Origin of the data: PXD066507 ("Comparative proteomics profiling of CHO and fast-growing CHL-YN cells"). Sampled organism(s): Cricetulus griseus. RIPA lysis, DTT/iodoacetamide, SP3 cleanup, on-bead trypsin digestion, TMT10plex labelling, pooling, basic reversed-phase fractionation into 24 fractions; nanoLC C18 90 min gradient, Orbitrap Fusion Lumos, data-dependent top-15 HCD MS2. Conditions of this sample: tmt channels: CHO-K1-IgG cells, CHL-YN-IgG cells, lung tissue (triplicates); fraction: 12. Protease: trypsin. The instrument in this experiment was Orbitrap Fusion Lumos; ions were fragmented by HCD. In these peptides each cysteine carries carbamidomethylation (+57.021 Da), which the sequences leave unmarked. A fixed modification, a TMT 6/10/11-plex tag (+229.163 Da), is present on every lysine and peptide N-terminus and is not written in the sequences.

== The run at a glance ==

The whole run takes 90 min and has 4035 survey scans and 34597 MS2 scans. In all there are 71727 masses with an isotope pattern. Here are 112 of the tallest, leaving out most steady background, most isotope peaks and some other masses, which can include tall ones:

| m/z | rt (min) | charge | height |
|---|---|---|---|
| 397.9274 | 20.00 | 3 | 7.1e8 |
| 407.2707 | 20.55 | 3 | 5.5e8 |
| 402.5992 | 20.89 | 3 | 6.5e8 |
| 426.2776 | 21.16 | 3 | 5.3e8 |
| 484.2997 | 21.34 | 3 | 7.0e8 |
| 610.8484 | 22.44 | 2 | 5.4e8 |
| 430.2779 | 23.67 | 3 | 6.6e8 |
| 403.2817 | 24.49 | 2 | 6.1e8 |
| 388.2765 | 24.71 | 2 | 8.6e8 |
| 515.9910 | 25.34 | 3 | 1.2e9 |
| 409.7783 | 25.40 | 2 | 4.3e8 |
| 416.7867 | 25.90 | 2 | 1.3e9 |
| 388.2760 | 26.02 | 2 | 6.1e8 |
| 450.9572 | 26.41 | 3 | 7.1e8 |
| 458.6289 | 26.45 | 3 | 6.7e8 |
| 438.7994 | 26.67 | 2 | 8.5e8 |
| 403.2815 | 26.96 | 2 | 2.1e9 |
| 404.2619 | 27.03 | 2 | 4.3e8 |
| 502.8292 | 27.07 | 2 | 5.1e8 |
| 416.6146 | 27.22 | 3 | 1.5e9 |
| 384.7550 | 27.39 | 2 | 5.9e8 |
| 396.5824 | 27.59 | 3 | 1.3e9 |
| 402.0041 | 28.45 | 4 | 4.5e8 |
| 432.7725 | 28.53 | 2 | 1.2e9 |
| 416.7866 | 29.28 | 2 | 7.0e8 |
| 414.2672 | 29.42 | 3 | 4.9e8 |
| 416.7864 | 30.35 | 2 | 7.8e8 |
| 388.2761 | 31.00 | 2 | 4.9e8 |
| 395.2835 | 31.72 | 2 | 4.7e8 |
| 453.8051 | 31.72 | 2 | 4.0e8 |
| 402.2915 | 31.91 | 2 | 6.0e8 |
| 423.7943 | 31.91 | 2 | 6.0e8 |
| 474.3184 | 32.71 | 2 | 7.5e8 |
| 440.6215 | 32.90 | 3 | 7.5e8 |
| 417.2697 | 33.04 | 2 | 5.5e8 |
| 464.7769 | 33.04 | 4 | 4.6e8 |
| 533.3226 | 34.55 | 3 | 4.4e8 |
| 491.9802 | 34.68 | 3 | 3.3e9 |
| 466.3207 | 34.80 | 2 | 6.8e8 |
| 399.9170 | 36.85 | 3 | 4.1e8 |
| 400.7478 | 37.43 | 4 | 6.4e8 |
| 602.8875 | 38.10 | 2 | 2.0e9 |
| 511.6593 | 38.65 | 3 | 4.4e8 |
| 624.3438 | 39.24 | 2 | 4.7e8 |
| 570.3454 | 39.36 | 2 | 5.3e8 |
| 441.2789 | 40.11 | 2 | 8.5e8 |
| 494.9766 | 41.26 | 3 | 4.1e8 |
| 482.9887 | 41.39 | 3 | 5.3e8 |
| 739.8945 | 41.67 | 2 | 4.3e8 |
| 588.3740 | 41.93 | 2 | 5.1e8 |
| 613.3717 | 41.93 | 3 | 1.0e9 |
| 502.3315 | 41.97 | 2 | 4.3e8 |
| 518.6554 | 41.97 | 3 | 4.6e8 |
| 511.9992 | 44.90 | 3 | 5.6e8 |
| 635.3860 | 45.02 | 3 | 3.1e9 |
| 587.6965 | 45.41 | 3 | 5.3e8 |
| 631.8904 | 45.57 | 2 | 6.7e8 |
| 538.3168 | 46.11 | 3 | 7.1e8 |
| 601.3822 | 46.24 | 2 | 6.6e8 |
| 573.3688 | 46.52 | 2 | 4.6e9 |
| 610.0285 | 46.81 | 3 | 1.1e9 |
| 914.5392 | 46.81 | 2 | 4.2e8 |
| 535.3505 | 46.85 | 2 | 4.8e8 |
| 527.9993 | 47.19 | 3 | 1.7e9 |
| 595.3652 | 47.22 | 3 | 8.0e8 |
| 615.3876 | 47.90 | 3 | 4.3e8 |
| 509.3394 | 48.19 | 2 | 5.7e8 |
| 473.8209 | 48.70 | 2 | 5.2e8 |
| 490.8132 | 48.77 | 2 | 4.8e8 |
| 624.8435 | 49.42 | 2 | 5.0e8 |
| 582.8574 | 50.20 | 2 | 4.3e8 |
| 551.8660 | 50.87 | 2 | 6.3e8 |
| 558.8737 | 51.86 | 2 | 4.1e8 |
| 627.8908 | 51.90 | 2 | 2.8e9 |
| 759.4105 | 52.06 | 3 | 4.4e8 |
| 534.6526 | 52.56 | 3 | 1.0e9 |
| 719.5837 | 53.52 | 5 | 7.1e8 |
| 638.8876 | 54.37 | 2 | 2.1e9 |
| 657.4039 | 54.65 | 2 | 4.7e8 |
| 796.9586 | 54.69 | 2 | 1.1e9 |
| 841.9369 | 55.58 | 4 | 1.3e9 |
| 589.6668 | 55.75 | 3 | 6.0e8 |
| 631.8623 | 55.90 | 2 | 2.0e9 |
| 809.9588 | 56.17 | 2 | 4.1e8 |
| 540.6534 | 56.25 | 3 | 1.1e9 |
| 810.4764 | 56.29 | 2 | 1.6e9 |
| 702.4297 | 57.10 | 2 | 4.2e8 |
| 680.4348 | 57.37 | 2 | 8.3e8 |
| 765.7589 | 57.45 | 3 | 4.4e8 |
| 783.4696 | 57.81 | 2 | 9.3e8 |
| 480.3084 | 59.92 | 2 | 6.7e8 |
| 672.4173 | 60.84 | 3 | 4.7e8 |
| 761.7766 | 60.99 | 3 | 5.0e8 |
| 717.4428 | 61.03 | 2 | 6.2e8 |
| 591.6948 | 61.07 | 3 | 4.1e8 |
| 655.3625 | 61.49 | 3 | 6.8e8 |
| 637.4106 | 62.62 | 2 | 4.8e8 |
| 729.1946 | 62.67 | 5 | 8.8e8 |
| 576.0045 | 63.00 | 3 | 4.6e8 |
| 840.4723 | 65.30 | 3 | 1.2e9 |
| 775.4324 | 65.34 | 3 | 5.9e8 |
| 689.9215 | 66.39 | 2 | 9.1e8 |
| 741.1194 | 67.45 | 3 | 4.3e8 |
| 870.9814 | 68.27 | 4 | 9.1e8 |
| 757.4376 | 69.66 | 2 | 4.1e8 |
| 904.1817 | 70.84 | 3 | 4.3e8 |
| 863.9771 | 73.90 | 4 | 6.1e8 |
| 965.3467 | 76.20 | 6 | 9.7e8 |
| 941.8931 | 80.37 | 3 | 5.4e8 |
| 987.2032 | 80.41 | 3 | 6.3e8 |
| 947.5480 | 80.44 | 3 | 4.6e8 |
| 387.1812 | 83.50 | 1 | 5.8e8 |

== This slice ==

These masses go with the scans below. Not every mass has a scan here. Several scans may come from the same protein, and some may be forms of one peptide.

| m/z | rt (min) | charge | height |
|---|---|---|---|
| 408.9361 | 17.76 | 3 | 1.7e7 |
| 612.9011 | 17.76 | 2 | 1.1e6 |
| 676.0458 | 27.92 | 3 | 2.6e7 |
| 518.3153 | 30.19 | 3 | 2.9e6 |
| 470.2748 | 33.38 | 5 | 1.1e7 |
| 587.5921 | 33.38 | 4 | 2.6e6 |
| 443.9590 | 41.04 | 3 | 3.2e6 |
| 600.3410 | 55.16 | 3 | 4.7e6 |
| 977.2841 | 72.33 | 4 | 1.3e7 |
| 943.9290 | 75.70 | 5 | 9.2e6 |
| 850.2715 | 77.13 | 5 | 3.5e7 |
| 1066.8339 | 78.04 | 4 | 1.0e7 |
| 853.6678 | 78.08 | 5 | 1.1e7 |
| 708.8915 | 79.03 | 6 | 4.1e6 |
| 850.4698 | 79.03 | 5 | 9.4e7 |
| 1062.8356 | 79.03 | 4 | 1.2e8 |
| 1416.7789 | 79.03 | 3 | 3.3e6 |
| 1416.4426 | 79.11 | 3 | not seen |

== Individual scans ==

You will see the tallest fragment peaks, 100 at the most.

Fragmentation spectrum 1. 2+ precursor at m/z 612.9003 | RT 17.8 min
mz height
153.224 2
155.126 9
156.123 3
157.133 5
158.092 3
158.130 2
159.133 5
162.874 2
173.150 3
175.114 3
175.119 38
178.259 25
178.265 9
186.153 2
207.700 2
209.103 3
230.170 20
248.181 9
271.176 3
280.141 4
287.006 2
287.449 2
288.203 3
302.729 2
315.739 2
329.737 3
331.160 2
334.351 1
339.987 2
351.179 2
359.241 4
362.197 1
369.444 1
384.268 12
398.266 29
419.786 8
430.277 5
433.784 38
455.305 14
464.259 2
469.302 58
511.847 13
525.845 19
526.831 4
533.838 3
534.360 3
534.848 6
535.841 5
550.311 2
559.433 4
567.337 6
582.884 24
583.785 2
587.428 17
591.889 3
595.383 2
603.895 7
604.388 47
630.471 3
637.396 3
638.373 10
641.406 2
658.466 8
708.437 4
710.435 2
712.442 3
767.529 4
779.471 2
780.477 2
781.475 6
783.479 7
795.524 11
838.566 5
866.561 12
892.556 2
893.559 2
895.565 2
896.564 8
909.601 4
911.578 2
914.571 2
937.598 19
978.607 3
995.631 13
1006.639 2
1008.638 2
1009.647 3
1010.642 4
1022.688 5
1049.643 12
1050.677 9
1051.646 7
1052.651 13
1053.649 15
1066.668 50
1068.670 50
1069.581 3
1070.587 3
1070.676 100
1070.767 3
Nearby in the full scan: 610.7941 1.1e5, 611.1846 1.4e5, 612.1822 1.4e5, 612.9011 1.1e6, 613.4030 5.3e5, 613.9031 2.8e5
Sequence: KAHAAIR
Confidence in the match: 0.99
Other candidates: n/a
Source protein: Large ribosomal subunit protein uL18 (Rpl5, A0A3L7HAC5)
Fragment assignments: 158.092 y1-NH3, 175.119 y1, 230.170 intact tag, 271.176 y2-NH3, 280.141 int(AHA), 288.203 y2, 351.179 int(AHAA), 359.241 y3, 430.277 y4, 433.784 b4++, 469.302 b5++, 525.845 b6++, 550.311 y5-NH3, 559.433 a1, 567.337 y5, 587.428 b1, 603.895 p-H2O++, 604.388 p-NH3++, 630.471 a2, 638.373 y6, 658.466 b2, 767.529 a3, 795.524 b3, 838.566 a4, 866.561 b4, 909.601 a5, 937.598 b5, 1022.688 a6, 1050.677 b6

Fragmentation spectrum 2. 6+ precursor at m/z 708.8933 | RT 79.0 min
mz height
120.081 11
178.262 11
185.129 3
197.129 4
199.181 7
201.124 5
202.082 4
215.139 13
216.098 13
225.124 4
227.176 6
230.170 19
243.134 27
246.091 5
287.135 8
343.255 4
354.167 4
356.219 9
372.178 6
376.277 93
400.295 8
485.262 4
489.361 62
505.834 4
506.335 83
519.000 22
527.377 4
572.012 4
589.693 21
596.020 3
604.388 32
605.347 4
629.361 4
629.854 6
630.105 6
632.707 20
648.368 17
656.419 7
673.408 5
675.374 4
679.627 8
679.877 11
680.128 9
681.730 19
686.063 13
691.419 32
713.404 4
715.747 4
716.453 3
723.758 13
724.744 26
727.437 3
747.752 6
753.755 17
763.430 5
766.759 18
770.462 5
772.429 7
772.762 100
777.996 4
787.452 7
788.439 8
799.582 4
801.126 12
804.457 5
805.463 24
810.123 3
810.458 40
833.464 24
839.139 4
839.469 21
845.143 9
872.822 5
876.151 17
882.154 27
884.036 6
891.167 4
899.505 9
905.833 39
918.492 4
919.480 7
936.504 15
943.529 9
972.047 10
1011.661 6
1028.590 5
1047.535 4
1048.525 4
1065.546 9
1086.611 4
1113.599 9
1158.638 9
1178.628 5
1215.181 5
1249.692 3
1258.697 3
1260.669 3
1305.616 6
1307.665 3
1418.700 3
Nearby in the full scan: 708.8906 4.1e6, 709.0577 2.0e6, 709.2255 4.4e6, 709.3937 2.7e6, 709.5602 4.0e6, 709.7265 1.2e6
Sequence: IVKPN[Deamidated]GEKPDEFESGISQALLELEMNSDLK
Confidence in the match: 0.98
Other candidates: n/a
Source protein: 40S ribosomal protein S7 (Rps7, A0A3L7HDQ3)
Fragment assignments: 120.081 immonium F, 185.129 int(AL), 199.181 int(LL-CO), 201.124 int(IS), 202.082 int(NS), 215.139 int(LE-CO), 216.098 int(SQ), 225.124 int(LE-H2O), 227.176 int(LL), 230.170 intact tag, 243.134 int(LE), 246.091 int(MN), 287.135 int(SQA), 343.255 b1, 354.167 int(ELE-H2O), 356.219 int(LLE), 372.178 int(ELE), 376.277 y1, 400.295 b3++, 485.262 int(LELE), 489.361 y2, 506.335 b5++, 519.000 b8+++, 589.693 b10+++, 604.388 y3, 632.707 b11+++, 673.408 y4-H2O, 681.730 b12+++, 691.419 y4, 724.744 b13+++, 753.755 b14+++, 772.762 b15+++, 777.996 b8++, 787.452 y5-H2O, 788.439 y5-NH3, 799.582 b3, 805.463 y5, 810.458 b16+++, 839.469 b17+++, 882.154 b18+++, 884.036 b10++, 905.833 b19+++, 918.492 y6-H2O, 919.480 y6-NH3, 936.504 y6, 943.529 b20+++, 1011.661 b5, 1047.535 y7-H2O, 1048.525 y7-NH3, 1065.546 y7, 1086.611 b13++, 1158.638 b15++, 1178.628 y8, 1215.181 b16++, 1249.692 b17-H2O++, 1258.697 b17++, 1307.665 y9

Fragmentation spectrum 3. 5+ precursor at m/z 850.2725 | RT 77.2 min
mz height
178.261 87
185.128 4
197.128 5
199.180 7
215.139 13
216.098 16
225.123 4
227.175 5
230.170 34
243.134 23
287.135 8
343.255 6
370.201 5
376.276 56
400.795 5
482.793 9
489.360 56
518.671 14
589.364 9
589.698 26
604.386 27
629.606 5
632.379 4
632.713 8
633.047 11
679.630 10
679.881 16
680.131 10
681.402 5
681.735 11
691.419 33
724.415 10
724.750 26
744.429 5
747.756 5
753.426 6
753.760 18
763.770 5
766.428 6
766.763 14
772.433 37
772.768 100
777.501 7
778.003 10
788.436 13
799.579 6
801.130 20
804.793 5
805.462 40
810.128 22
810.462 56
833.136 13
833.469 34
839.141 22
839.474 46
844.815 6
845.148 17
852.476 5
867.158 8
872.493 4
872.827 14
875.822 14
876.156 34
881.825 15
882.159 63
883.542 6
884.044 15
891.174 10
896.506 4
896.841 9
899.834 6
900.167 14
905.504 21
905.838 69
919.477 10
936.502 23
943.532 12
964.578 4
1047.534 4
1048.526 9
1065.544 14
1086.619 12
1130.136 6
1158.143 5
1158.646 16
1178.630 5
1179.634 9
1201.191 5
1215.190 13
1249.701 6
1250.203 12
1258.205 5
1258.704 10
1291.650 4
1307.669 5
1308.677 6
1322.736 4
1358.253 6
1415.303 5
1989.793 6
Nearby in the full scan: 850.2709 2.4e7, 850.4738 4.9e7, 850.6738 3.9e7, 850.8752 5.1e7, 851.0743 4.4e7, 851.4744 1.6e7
Compared with scan 2, this peptide measures about 0.99 Da lighter. Shared peaks include that scan's y2, y3, y4, y5, y6, y7, y8 and y9. Shifted by that mass, divided by the ion's charge: scan 2's b8++ to 777.501, b8+++ to 518.671, b10++ to 883.542, b10+++ to 589.364, b11+++ to 632.379.
Sequence: IVKPNGEKPDEFESGISQALLELEMNSDLK
Confidence in the match: 0.99
Other candidates: n/a
Source protein: 40S ribosomal protein S7 (Rps7, A0A3L7HDQ3)
Fragment assignments: 230.170 intact tag, 287.135 int(SQA), 343.255 b1, 376.276 y1, 489.360 y2, 518.671 b8+++, 589.364 b10+++, 604.386 y3, 632.379 b11+++, 632.713 b11+++ isotope, 633.047 b11+++ 2nd isotope, 681.402 b12+++, 681.735 b12+++ isotope, 691.419 y4, 724.415 b13+++, 753.426 b14+++, 772.433 b15+++, 777.501 b8++, 778.003 b8++ isotope, 788.436 y5-NH3, 799.579 b3, 805.462 y5, 810.128 b16+++, 810.462 b16+++ isotope, 839.141 b17+++, 839.474 b17+++ isotope, 852.476 int(PNGEKP), 881.825 b18+++, 883.542 b10++, 905.504 b19+++, 919.477 y6-NH3, 936.502 y6, 1047.534 y7-H2O, 1048.526 y7-NH3, 1065.544 y7, 1158.143 b15++, 1178.630 y8, 1249.701 b17-NH3++, 1250.203 b17-NH3++ isotope, 1258.205 b17++, 1258.704 b17++ isotope, 1307.669 y9, 1308.677 y9 isotope

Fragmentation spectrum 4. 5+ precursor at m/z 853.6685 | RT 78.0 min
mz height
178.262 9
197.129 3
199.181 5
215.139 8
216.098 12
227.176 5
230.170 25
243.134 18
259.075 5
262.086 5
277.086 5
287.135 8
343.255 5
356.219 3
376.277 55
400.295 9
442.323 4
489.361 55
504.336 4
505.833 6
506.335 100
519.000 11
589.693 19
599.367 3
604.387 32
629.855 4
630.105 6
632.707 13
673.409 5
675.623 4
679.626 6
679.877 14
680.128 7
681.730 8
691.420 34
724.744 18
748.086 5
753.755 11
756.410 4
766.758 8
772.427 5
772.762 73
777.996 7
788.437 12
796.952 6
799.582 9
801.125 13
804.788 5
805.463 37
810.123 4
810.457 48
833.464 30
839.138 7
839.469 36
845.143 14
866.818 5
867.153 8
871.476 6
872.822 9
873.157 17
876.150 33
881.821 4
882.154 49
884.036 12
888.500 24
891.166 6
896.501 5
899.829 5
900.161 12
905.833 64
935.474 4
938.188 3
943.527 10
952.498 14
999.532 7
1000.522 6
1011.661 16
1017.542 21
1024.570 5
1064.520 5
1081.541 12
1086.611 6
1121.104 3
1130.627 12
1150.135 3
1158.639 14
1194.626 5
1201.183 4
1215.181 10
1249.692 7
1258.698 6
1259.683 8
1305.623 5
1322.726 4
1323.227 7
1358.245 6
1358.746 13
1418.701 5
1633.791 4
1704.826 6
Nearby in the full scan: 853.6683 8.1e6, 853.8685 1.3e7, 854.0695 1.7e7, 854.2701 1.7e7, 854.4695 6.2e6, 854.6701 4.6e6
Relative to scan 2, this peptide measures about 15.99 Da heavier. Recurring here: that scan's b18+++, b19+++, b20+++, y1, y2, y3, y4 and y5. Shifted by that mass: that scan's y6 to 952.498, y7 to 1081.541, y8 to 1194.626.
Sequence: IVKPN[Deamidated]GEKPDEFESGISQALLELEM[Oxidation]NSDLK
Confidence in the match: 0.98
Other candidates: n/a
Source protein: 40S ribosomal protein S7 (Rps7, A0A3L7HDQ3)
Fragment assignments: 199.181 int(LL-CO), 215.139 int(LE-CO), 216.098 int(SQ), 227.176 int(LL), 230.170 intact tag, 243.134 int(LE), 259.075 int(EM[Oxidation]-H2O), 262.086 int(M[Oxidation]N), 277.086 int(EM[Oxidation]), 287.135 int(SQA), 343.255 b1, 356.219 int(LLE), 376.277 y1, 400.295 b3++, 442.323 b2, 489.361 y2, 506.335 b5++, 519.000 b8+++, 589.693 b10+++, 599.367 b7++, 604.387 y3, 632.707 b11+++, 673.409 y4-H2O, 681.730 b12+++, 691.420 y4, 724.744 b13+++, 753.755 b14+++, 756.410 int(PN[Deamidated]GEK), 772.762 b15+++, 777.996 b8++, 788.437 y5-NH3, 799.582 b3, 805.463 y5, 810.457 b16+++, 839.469 b17+++, 882.154 b18+++, 884.036 b10++, 888.500 y6-CH4SO, 905.833 b19+++, 935.474 y6-NH3, 943.527 b20+++, 952.498 y6, 1011.661 b5, 1017.542 y7-CH4SO, 1064.520 y7-NH3, 1081.541 y7, 1086.611 b13++, 1130.627 y8-CH4SO, 1150.135 b15-NH3++, 1158.639 b15++, 1194.626 y8, 1215.181 b16++, 1249.692 b17-H2O++, 1258.698 b17++, 1322.726 b18++, 1323.227 b18++ isotope, 1358.245 b19++, 1358.746 b19++ isotope

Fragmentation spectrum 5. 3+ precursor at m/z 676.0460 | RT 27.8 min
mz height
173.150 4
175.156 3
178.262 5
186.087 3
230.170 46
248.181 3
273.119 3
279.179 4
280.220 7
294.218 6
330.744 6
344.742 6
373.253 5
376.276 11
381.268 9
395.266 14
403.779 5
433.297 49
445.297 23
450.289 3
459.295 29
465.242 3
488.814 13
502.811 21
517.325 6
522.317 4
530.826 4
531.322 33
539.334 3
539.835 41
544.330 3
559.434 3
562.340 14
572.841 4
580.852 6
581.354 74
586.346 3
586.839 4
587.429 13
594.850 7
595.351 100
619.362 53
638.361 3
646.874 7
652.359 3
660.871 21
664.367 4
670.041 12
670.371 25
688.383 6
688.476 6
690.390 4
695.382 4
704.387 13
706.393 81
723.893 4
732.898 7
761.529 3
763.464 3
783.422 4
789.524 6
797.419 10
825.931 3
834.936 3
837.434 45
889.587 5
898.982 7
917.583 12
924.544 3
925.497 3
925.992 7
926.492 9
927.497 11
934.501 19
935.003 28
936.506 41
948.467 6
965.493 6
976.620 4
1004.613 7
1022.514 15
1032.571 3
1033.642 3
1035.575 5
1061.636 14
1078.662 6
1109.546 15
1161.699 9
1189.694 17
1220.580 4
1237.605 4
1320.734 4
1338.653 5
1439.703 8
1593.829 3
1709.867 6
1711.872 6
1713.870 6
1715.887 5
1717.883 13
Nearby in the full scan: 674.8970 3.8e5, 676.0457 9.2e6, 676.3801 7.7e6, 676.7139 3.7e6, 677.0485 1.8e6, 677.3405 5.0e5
Sequence: KTTQSGQMSGEGK
Confidence in the match: 0.99
Other candidates: n/a
Source protein: Cleavage and polyadenylation specificity factor subunit 6 (H671_1g3754, A0A061IJL5)
Fragment assignments: 186.087 int(GQ), 230.170 intact tag, 273.119 int(QSG), 294.218 b1++, 344.742 b2++, 376.276 y1, 395.266 b3++, 433.297 y2, 450.289 b4-H2O++, 459.295 b4++, 502.811 b5++, 522.317 b6-H2O++, 531.322 b6++, 544.330 y3-H2O, 559.434 a1, 562.340 y3, 586.346 b7-H2O++, 586.839 b7-NH3++, 587.429 b1, 595.351 b7++, 619.362 y4, 652.359 b8-NH3++, 660.871 b8++, 670.041 p-H2O+++, 670.371 p-NH3+++, 688.383 y5-H2O, 688.476 b2, 695.382 b9-H2O++, 704.387 b9++, 706.393 y5, 723.893 b10-H2O++, 732.898 b10++, 761.529 a3, 789.524 b3, 797.419 b11++, 825.931 b12++, 837.434 y6, 889.587 a4, 917.583 b4, 948.467 y7-NH3, 965.493 y7, 976.620 a5, 1004.613 b5, 1022.514 y8, 1033.642 a6, 1061.636 b6, 1109.546 y9, 1161.699 a7, 1189.694 b7, 1220.580 y10-NH3, 1237.605 y10, 1320.734 b8, 1338.653 y11, 1439.703 y12, 1593.829 b11

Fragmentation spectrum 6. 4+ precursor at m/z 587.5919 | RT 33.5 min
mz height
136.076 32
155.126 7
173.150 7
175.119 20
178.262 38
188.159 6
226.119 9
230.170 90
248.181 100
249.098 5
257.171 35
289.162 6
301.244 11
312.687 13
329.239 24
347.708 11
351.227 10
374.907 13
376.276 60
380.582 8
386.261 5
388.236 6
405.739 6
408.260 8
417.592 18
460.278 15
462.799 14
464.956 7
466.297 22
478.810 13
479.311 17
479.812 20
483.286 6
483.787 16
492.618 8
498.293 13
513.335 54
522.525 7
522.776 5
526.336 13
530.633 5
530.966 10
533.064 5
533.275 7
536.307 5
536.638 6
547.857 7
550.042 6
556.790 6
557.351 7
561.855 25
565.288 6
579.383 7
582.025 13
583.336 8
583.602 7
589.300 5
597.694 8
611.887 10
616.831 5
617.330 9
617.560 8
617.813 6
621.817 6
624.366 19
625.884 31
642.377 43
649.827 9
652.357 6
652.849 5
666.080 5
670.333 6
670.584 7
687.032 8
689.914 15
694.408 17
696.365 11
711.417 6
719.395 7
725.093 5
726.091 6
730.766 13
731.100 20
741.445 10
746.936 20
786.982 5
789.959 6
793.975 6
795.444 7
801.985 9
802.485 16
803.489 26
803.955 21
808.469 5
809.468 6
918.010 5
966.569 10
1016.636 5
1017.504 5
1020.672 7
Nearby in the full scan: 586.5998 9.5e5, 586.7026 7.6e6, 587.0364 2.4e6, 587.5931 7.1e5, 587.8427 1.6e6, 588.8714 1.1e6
Sequence: VHLDKAQQNNVEHK
Confidence in the match: 0.99
Other candidates: n/a
Source protein: 40S ribosomal protein S7 (Rps7, A0A3L7HDQ3)
Fragment assignments: 230.170 intact tag, 257.171 y2++, 301.244 a1, 312.687 y3-H2O++, 329.239 b1, 347.708 b4++, 351.227 b5+++, 374.907 b6+++, 376.276 y1, 417.592 b7+++, 460.278 b8+++, 466.297 b2, 498.293 b9+++, 513.335 y2, 526.336 b5++, 536.307 b10+++, 536.638 b10+++ isotope, 561.855 b6++, 579.383 b3, 583.336 p-NH3++++, 624.366 y3-H2O, 625.884 b7++, 642.377 y3, 689.914 b8++, 694.408 b4, 741.445 y4, 746.936 b9++, 795.444 b10-NH3++, 803.955 b10++, 918.010 b12++

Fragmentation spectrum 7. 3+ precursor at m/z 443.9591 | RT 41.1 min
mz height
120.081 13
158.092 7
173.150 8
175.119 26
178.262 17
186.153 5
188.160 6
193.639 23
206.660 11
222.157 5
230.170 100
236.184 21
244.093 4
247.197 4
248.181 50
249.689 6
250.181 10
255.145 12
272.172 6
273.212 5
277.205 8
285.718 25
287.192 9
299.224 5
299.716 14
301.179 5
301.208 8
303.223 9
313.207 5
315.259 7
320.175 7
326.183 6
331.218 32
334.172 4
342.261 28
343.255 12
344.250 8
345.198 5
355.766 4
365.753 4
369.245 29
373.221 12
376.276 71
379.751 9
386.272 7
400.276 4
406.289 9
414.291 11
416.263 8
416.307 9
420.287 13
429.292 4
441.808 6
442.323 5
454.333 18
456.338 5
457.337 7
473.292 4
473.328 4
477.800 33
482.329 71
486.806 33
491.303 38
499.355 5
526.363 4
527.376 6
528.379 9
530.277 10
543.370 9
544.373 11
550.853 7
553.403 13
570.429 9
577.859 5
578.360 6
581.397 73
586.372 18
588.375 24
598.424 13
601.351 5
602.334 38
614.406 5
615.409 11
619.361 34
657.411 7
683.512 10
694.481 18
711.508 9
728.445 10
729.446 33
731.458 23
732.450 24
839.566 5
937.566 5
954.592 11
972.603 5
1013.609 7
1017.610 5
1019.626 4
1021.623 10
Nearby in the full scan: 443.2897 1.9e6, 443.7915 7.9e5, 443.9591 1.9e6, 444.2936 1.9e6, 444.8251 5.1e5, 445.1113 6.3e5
Sequence: RLVIQDK
Confidence in the match: 0.99
Other candidates: n/a
Source protein: Large ribosomal subunit protein uL18 (Rpl5, A0A3L7HAC5)
Fragment assignments: 193.639 b1++, 230.170 intact tag, 250.181 b2++, 299.716 b3++, 301.179 y3-H2O++, 376.276 y1, 386.272 b1, 416.263 y5++, 420.287 b5++, 473.292 y2-H2O, 477.800 b6++, 482.329 b2-NH3, 491.303 y2, 499.355 b2, 570.429 a3, 581.397 b3-NH3, 598.424 b3, 601.351 y3-H2O, 602.334 y3-NH3, 619.361 y3, 683.512 a4, 694.481 b4-NH3, 711.508 b4, 732.450 y4, 839.566 b5, 937.566 b6-NH3, 954.592 b6

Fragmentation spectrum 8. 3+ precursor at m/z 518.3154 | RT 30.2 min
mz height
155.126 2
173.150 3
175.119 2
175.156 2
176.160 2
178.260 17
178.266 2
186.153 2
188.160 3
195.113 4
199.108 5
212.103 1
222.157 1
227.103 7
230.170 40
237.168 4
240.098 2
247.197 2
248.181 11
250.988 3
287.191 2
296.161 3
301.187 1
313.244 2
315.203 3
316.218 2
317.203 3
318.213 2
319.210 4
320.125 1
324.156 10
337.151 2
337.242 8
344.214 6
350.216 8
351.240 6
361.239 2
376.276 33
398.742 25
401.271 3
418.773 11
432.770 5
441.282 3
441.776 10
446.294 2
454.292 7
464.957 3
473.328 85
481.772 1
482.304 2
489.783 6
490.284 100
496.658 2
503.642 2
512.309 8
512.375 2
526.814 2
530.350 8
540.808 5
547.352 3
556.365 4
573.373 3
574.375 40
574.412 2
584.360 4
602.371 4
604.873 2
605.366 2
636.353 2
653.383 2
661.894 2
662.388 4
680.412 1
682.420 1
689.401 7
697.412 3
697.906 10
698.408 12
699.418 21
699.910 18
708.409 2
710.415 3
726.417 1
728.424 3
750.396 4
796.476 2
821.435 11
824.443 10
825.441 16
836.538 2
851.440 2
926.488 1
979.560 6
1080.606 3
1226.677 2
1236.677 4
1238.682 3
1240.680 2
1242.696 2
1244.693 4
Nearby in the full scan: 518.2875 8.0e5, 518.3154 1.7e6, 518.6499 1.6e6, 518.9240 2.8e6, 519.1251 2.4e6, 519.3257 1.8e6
Sequence: NKYN[Deamidated]TPK
Confidence in the match: 0.99
Other candidates: n/a
Source protein: Large ribosomal subunit protein uL18 (Rpl5, A0A3L7HAC5)
Fragment assignments: 199.108 int(TP), 230.170 intact tag, 237.168 y2++, 316.218 a1, 344.214 b1, 351.240 b2++, 376.276 y1, 432.770 b3++, 473.328 y2, 481.772 b4-NH3++, 490.284 b4++, 512.309 p-H2O+++, 540.808 b5++, 556.365 y3-H2O, 574.375 y3, 605.366 y6++, 636.353 int(KYN[Deamidated]), 689.401 y4, 836.538 a3, 979.560 b4, 1080.606 b5

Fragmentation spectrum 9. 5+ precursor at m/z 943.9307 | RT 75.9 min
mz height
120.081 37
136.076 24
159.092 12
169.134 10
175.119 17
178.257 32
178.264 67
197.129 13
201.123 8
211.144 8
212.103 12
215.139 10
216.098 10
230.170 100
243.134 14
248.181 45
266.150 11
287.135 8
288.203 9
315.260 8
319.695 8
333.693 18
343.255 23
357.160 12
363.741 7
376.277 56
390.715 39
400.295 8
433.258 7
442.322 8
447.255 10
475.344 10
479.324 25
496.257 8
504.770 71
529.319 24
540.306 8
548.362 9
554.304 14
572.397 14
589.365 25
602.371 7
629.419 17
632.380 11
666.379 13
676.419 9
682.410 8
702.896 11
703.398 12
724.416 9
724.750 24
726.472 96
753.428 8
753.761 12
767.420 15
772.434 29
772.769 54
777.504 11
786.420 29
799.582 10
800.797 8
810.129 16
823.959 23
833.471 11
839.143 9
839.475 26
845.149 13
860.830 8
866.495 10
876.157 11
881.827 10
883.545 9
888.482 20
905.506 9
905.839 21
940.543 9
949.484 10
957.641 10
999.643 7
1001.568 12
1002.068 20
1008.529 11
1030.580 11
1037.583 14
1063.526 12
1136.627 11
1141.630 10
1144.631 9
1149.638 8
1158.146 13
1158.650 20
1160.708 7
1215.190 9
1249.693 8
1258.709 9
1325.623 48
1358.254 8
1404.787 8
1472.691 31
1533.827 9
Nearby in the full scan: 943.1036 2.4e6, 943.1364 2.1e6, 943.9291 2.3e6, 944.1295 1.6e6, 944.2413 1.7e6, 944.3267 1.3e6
Relative to scan 3, this peptide measures about 468.29 Da heavier. Shared peaks include scan 3's b13+++, b14+++, b15++, b15+++, b16+++, b17+++, b18+++ and b19+++. Shifted by that mass: that scan's y2 to 957.641 (y6 here), y6 to 1404.787 (y10 here), y7 to 1533.827 (y11 here).
Sequence: IVKPNGEKPDEFESGISQALLELEMNSDLKAQLR
Confidence in the match: 0.99
Other candidates: n/a
Source protein: 40S ribosomal protein S7 (Rps7, A0A3L7HDQ3)
Fragment assignments: 120.081 immonium F, 175.119 y1, 230.170 intact tag, 287.135 int(SQA), 288.203 y2, 315.260 a1, 343.255 b1, 400.295 b3++, 442.322 b2, 479.324 y6++, 589.365 b10+++, 632.380 b11+++, 702.896 y10++, 703.398 y10++ isotope, 724.416 b13+++, 753.428 b14+++, 753.761 b14+++ isotope, 767.420 y11++, 772.434 b15+++, 772.769 b15+++ isotope, 777.504 b8++, 799.582 b3, 810.129 b16+++, 823.959 y12++, 839.143 b17+++, 839.475 b17+++ isotope, 881.827 b18+++, 883.545 b10++, 888.482 y13++, 905.506 b19+++, 905.839 b19+++ isotope, 957.641 y6, 1001.568 y15++, 1002.068 y15++ isotope, 1144.631 y18++, 1149.638 b15-NH3++, 1158.146 b15++, 1158.650 b15++ isotope, 1249.693 b17-NH3++, 1404.787 y10, 1533.827 y11

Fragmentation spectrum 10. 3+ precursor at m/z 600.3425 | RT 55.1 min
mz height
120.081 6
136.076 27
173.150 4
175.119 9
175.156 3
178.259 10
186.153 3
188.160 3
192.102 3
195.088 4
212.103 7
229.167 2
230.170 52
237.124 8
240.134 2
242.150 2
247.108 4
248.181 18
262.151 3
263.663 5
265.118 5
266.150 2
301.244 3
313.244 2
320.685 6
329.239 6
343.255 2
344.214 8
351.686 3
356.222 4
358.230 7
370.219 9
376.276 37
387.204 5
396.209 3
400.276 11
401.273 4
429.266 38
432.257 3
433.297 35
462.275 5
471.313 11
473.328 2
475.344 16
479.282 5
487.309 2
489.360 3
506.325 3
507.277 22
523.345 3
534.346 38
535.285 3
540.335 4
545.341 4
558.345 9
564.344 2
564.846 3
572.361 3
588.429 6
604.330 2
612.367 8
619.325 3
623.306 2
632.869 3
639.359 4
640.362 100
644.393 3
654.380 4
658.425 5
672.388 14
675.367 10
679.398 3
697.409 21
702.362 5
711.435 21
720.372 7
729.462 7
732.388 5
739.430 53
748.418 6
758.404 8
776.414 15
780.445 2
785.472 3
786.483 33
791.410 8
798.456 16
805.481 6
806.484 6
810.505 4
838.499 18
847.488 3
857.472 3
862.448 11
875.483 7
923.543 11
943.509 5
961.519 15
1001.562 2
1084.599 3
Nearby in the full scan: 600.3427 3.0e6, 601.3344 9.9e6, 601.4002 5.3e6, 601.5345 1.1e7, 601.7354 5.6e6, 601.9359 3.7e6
Sequence: GAAPNVVYTYTGK
Confidence in the match: 0.99
Other candidates: n/a
Source protein: Cleavage and polyadenylation specificity factor subunit 6 (H671_1g3754, A0A061IJL5)
Fragment assignments: 136.076 immonium Y, 212.103 int(PN), 230.170 intact tag, 237.124 int(YT-CO), 240.134 int(AAP), 247.108 int(YT-H2O), 265.118 int(YT), 358.230 b2, 376.276 y1, 401.273 a3, 429.266 b3, 433.297 y2, 534.346 y3, 612.367 a5, 640.362 b5, 679.398 y4-H2O, 697.409 y4, 711.435 a6, 739.430 b6, 780.445 y5-H2O, 798.456 y5, 810.505 a7, 838.499 b7, 943.509 y6-H2O, 961.519 y6, 1001.562 b8, 1084.599 b9-H2O

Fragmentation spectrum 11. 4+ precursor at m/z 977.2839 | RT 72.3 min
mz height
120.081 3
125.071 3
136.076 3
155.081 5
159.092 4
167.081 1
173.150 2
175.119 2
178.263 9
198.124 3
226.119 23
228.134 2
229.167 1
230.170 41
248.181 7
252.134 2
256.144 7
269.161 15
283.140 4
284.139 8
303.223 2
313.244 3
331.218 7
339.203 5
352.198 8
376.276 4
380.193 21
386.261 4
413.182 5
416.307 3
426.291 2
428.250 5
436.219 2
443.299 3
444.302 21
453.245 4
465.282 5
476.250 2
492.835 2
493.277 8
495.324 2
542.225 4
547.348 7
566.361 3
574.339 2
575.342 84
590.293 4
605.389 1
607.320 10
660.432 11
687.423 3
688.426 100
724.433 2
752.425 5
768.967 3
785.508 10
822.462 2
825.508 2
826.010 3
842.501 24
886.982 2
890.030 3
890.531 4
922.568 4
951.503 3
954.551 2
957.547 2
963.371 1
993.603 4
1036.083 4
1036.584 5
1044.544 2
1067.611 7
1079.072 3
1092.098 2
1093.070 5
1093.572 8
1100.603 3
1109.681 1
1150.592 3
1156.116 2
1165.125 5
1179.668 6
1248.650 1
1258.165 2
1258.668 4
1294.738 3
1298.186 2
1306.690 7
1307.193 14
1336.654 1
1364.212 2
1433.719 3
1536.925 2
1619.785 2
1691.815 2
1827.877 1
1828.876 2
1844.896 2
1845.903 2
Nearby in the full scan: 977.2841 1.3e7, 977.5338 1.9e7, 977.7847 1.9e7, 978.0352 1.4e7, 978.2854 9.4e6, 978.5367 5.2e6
Sequence: TLMIPGPQLNPWEEYEEIKGEAHKPQLA
Confidence in the match: 0.99
Other candidates: n/a
Source protein: Large ribosomal subunit protein mL45 (Mrpl45, A0A8C2L6W2)
Fragment assignments: 136.076 immonium Y, 155.081 int(PG), 159.092 immonium W, 198.124 int(PQ-CO), 226.119 int(PQ), 228.134 int(LN), 230.170 intact tag, 252.134 int(PGP), 256.144 int(PW-CO), 283.140 int(GPQ), 284.139 int(PW), 303.223 a1, 331.218 b1, 339.203 int(PQL), 380.193 int(PGPQ), 413.182 int(PWE), 416.307 a2, 426.291 b2-H2O, 428.250 y4, 444.302 b2, 453.245 int(PQLN), 493.277 int(PGPQL), 495.324 int(HK), 542.225 int(PWEE), 547.348 a3, 566.361 int(AHK), 575.342 b3, 607.320 int(PGPQLN), 660.432 a4, 688.426 b4, 768.967 y10++, 785.508 y5, 825.508 y11++, 826.010 y11++ isotope, 842.501 b6, 890.030 y12++, 890.531 y12++ isotope, 922.568 y6, 954.551 y13++, 993.603 y7, 1036.083 y14++, 1036.584 y14++ isotope, 1067.611 b8, 1092.098 y15-NH3++, 1100.603 y15++, 1156.116 y16-H2O++, 1165.125 y16++, 1179.668 y9, 1258.165 y17++, 1258.668 y17++ isotope, 1294.738 b10, 1298.186 y18-NH3++, 1306.690 y18++, 1307.193 y18++ isotope, 1536.925 y10

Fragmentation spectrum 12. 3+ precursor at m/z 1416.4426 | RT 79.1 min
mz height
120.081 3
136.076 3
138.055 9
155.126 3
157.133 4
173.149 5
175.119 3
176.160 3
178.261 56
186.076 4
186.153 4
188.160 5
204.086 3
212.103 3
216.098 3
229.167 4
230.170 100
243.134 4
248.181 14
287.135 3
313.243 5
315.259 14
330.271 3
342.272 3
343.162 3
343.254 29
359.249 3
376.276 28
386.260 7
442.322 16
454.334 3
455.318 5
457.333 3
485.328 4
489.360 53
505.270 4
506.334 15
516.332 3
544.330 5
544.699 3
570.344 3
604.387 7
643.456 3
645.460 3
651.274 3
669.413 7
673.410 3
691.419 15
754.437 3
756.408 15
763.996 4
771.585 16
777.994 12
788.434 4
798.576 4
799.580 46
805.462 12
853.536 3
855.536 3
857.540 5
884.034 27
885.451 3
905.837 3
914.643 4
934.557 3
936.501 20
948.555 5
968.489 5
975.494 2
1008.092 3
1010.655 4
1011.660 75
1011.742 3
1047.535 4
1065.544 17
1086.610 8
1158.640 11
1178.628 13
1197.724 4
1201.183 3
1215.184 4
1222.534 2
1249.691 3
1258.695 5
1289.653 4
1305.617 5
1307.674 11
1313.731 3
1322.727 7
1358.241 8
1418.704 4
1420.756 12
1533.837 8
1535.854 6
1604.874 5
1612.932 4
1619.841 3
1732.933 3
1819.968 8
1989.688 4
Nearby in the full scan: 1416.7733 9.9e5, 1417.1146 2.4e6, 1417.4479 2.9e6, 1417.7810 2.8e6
The same neutral mass as scan 3, in a different charge state, but 2 min later. The peaks in common include that scan's y2, y3, y4, y5, y6, y7, y8 and y9.
Sequence: IVKPNGEKPDEFESGISQALLELEMNSDLK
Confidence in the match: 0.99
Other candidates: n/a
Source protein: 40S ribosomal protein S7 (Rps7, A0A3L7HDQ3)
Fragment assignments: 120.081 immonium F, 230.170 intact tag, 287.135 int(SQA), 315.259 a1, 343.254 b1, 359.249 y1-NH3, 376.276 y1, 442.322 b2, 489.360 y2, 544.330 int(GEK), 570.344 int(KPD), 604.387 y3, 673.410 y4-H2O, 691.419 y4, 771.585 a3, 788.434 y5-NH3, 799.580 b3, 805.462 y5, 936.501 y6, 1047.535 y7-H2O, 1065.544 y7, 1178.628 y8, 1249.691 b17-NH3++, 1289.653 y9-H2O, 1307.674 y9, 1313.731 b18-NH3++, 1420.756 y10, 1533.837 y11, 1604.874 y12, 1732.933 y13, 1819.968 y14

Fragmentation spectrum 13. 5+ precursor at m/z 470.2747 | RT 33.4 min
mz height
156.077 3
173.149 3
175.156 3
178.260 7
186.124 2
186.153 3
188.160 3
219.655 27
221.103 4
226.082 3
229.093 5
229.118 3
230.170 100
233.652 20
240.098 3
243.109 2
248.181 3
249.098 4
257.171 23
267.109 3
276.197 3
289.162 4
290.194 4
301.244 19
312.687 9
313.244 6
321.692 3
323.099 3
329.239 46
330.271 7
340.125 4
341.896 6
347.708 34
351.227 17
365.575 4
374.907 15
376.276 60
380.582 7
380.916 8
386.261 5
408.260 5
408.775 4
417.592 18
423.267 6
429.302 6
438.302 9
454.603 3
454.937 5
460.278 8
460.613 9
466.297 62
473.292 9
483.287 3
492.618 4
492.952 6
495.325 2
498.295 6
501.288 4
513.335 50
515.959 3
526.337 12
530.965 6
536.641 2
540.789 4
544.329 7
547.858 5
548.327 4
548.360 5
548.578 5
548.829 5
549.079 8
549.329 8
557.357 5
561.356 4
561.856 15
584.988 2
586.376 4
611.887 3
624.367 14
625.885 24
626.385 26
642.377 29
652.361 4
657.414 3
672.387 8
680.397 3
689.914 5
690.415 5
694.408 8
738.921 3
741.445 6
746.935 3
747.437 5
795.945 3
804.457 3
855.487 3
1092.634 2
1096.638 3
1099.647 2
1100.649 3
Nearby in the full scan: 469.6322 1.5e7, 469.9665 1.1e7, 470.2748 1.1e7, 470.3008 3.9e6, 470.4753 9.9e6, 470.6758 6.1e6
The same neutral mass as scan 6, in a different charge state and at about the same time. Shared peaks include scan 6's b8+++, b9++, b9+++, y1, y2, y2++, y3 and y4.
Sequence: VHLDKAQQNNVEHK
Confidence in the match: 0.99
Other candidates: n/a
Source protein: 40S ribosomal protein S7 (Rps7, A0A3L7HDQ3)
Fragment assignments: 229.093 int(NN), 229.118 int(LD), 230.170 intact tag, 233.652 b2++, 243.109 int(QN), 249.098 int(EH-H2O), 257.171 y2++, 267.109 int(EH), 290.194 b3++, 301.244 a1, 312.687 y3-H2O++, 321.692 y3++, 329.239 b1, 347.708 b4++, 351.227 b5+++, 374.907 b6+++, 376.276 y1, 417.592 b7+++, 429.302 int(KA), 438.302 a2, 460.278 b8+++, 460.613 b8+++ isotope, 466.297 b2, 473.292 int(DK), 495.325 y2-H2O, 498.295 b9+++, 513.335 y2, 526.337 b5++, 540.789 y7-NH3++, 544.329 int(DKA), 557.357 int(KAQ), 561.856 b6++, 586.376 int(LDK), 624.367 y3-H2O, 625.885 b7++, 626.385 b7++ isotope, 642.377 y3, 657.414 int(LDKA), 672.387 int(DKAQ), 689.914 b8++, 690.415 b8++ isotope, 694.408 b4, 741.445 y4, 746.935 b9++, 747.437 b9++ isotope, 855.487 y5

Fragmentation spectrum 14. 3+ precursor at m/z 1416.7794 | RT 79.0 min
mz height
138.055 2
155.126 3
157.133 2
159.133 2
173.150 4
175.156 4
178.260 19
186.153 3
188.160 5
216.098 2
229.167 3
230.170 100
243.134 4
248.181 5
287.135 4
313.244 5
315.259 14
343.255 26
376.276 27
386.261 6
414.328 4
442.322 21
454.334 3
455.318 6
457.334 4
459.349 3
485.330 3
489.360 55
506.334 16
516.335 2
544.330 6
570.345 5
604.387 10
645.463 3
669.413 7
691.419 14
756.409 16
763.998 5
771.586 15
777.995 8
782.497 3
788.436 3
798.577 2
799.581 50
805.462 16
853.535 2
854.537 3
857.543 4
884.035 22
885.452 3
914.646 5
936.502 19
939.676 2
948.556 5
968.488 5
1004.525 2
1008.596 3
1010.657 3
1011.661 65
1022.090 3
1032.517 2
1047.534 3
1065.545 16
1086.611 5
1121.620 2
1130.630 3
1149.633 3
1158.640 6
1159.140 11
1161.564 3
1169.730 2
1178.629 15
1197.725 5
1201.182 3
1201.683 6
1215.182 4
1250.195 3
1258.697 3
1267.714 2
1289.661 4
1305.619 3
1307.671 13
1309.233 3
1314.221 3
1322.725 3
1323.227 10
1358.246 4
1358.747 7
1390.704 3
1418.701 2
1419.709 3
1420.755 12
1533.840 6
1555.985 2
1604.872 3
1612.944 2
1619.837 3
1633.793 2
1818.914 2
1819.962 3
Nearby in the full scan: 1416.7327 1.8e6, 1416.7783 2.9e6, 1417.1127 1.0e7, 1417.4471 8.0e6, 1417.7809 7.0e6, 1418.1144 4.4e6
Same neutral mass as scan 2, in a different charge state and at about the same time. The peaks in common include scan 2's y2, y3, y4, y5, y6, y7, y8 and y9.
Sequence: IVKPN[Deamidated]GEKPDEFESGISQALLELEMNSDLK
Confidence in the match: 0.99
Other candidates: n/a
Source protein: 40S ribosomal protein S7 (Rps7, A0A3L7HDQ3)
Fragment assignments: 216.098 int(SQ), 230.170 intact tag, 243.134 int(LE), 287.135 int(SQA), 315.259 a1, 343.255 b1, 376.276 y1, 414.328 a2, 442.322 b2, 455.318 int(KP), 457.334 int(VK), 489.360 y2, 506.334 b5++, 544.330 int(GEK), 570.345 int(KPN[Deamidated]), 604.387 y3, 669.413 int(VKPN[Deamidated]), 691.419 y4, 756.409 int(PN[Deamidated]GEK), 771.586 a3, 777.995 b8++, 788.436 y5-NH3, 799.581 b3, 805.462 y5, 884.035 b10++, 936.502 y6, 948.556 b11++, 1011.661 b5, 1022.090 b12++, 1047.534 y7-H2O, 1065.545 y7, 1086.611 b13++, 1121.620 b14-NH3++, 1149.633 b15-H2O++, 1158.640 b15++, 1159.140 b15++ isotope, 1169.730 a7, 1178.629 y8, 1197.725 b7, 1215.182 b16++, 1250.195 b17-NH3++, 1258.697 b17++, 1289.661 y9-H2O, 1307.671 y9, 1314.221 b18-NH3++, 1322.725 b18++, 1323.227 b18++ isotope, 1358.246 b19++, 1358.747 b19++ isotope, 1420.755 y10, 1533.840 y11, 1604.872 y12, 1819.962 y14

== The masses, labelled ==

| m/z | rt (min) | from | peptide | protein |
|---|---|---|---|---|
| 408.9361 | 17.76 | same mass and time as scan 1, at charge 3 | KAHAAIR | Rpl5 |
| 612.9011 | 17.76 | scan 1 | KAHAAIR | Rpl5 |
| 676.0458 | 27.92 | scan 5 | KTTQSGQMSGEGK | Cleavage and polyadenylation specificity factor subunit 6 (A0A061IJL5) |
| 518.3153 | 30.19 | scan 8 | NKYN[Deamidated]TPK | Rpl5 |
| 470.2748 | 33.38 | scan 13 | VHLDKAQQNNVEHK | Rps7 |
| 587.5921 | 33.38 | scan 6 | VHLDKAQQNNVEHK | Rps7 |
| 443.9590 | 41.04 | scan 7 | RLVIQDK | Rpl5 |
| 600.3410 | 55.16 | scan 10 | GAAPNVVYTYTGK | Cleavage and polyadenylation specificity factor subunit 6 (A0A061IJL5) |
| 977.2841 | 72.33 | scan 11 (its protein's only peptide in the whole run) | TLMIPGPQLNPWEEYEEIKGEAHKPQLA | Mrpl45 (rests on one peptide) |
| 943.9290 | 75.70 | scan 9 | IVKPNGEKPDEFESGISQALLELEMNSDLKAQLR | Rps7 |
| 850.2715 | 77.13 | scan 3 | IVKPNGEKPDEFESGISQALLELEMNSDLK | Rps7 |
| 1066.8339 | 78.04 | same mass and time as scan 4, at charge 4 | IVKPN[Deamidated]GEKPDEFESGISQALLELEM[Oxidation]NSDLK | Rps7 |
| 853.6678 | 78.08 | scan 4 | IVKPN[Deamidated]GEKPDEFESGISQALLELEM[Oxidation]NSDLK | Rps7 |
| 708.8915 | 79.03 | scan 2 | IVKPN[Deamidated]GEKPDEFESGISQALLELEMNSDLK | Rps7 |
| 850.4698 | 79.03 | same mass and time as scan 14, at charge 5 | IVKPN[Deamidated]GEKPDEFESGISQALLELEMNSDLK | Rps7 |
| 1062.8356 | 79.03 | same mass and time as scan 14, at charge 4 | IVKPN[Deamidated]GEKPDEFESGISQALLELEMNSDLK | Rps7 |
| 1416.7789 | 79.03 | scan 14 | IVKPN[Deamidated]GEKPDEFESGISQALLELEMNSDLK | Rps7 |
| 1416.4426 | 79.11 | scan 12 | IVKPNGEKPDEFESGISQALLELEMNSDLK | Rps7 |

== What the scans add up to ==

- Scans 1, 7 and 8: 3 peptides of Large ribosomal subunit protein uL18 (Rpl5, A0A3L7HAC5). These scans cover residues 35-48 and 242-248 of its 297 residues.
- Scans 2, 3, 4, 6, 9, 12, 13 and 14: 3 peptides of 40S ribosomal protein S7 (Rps7, A0A3L7HDQ3). These scans cover residues 8-41 and 156-169 of its 194 residues.
- Scans 5 and 10: 2 peptides of Cleavage and polyadenylation specificity factor subunit 6 (H671_1g3754, A0A061IJL5). These scans cover residues 67-79 and 173-185 of its 611 residues.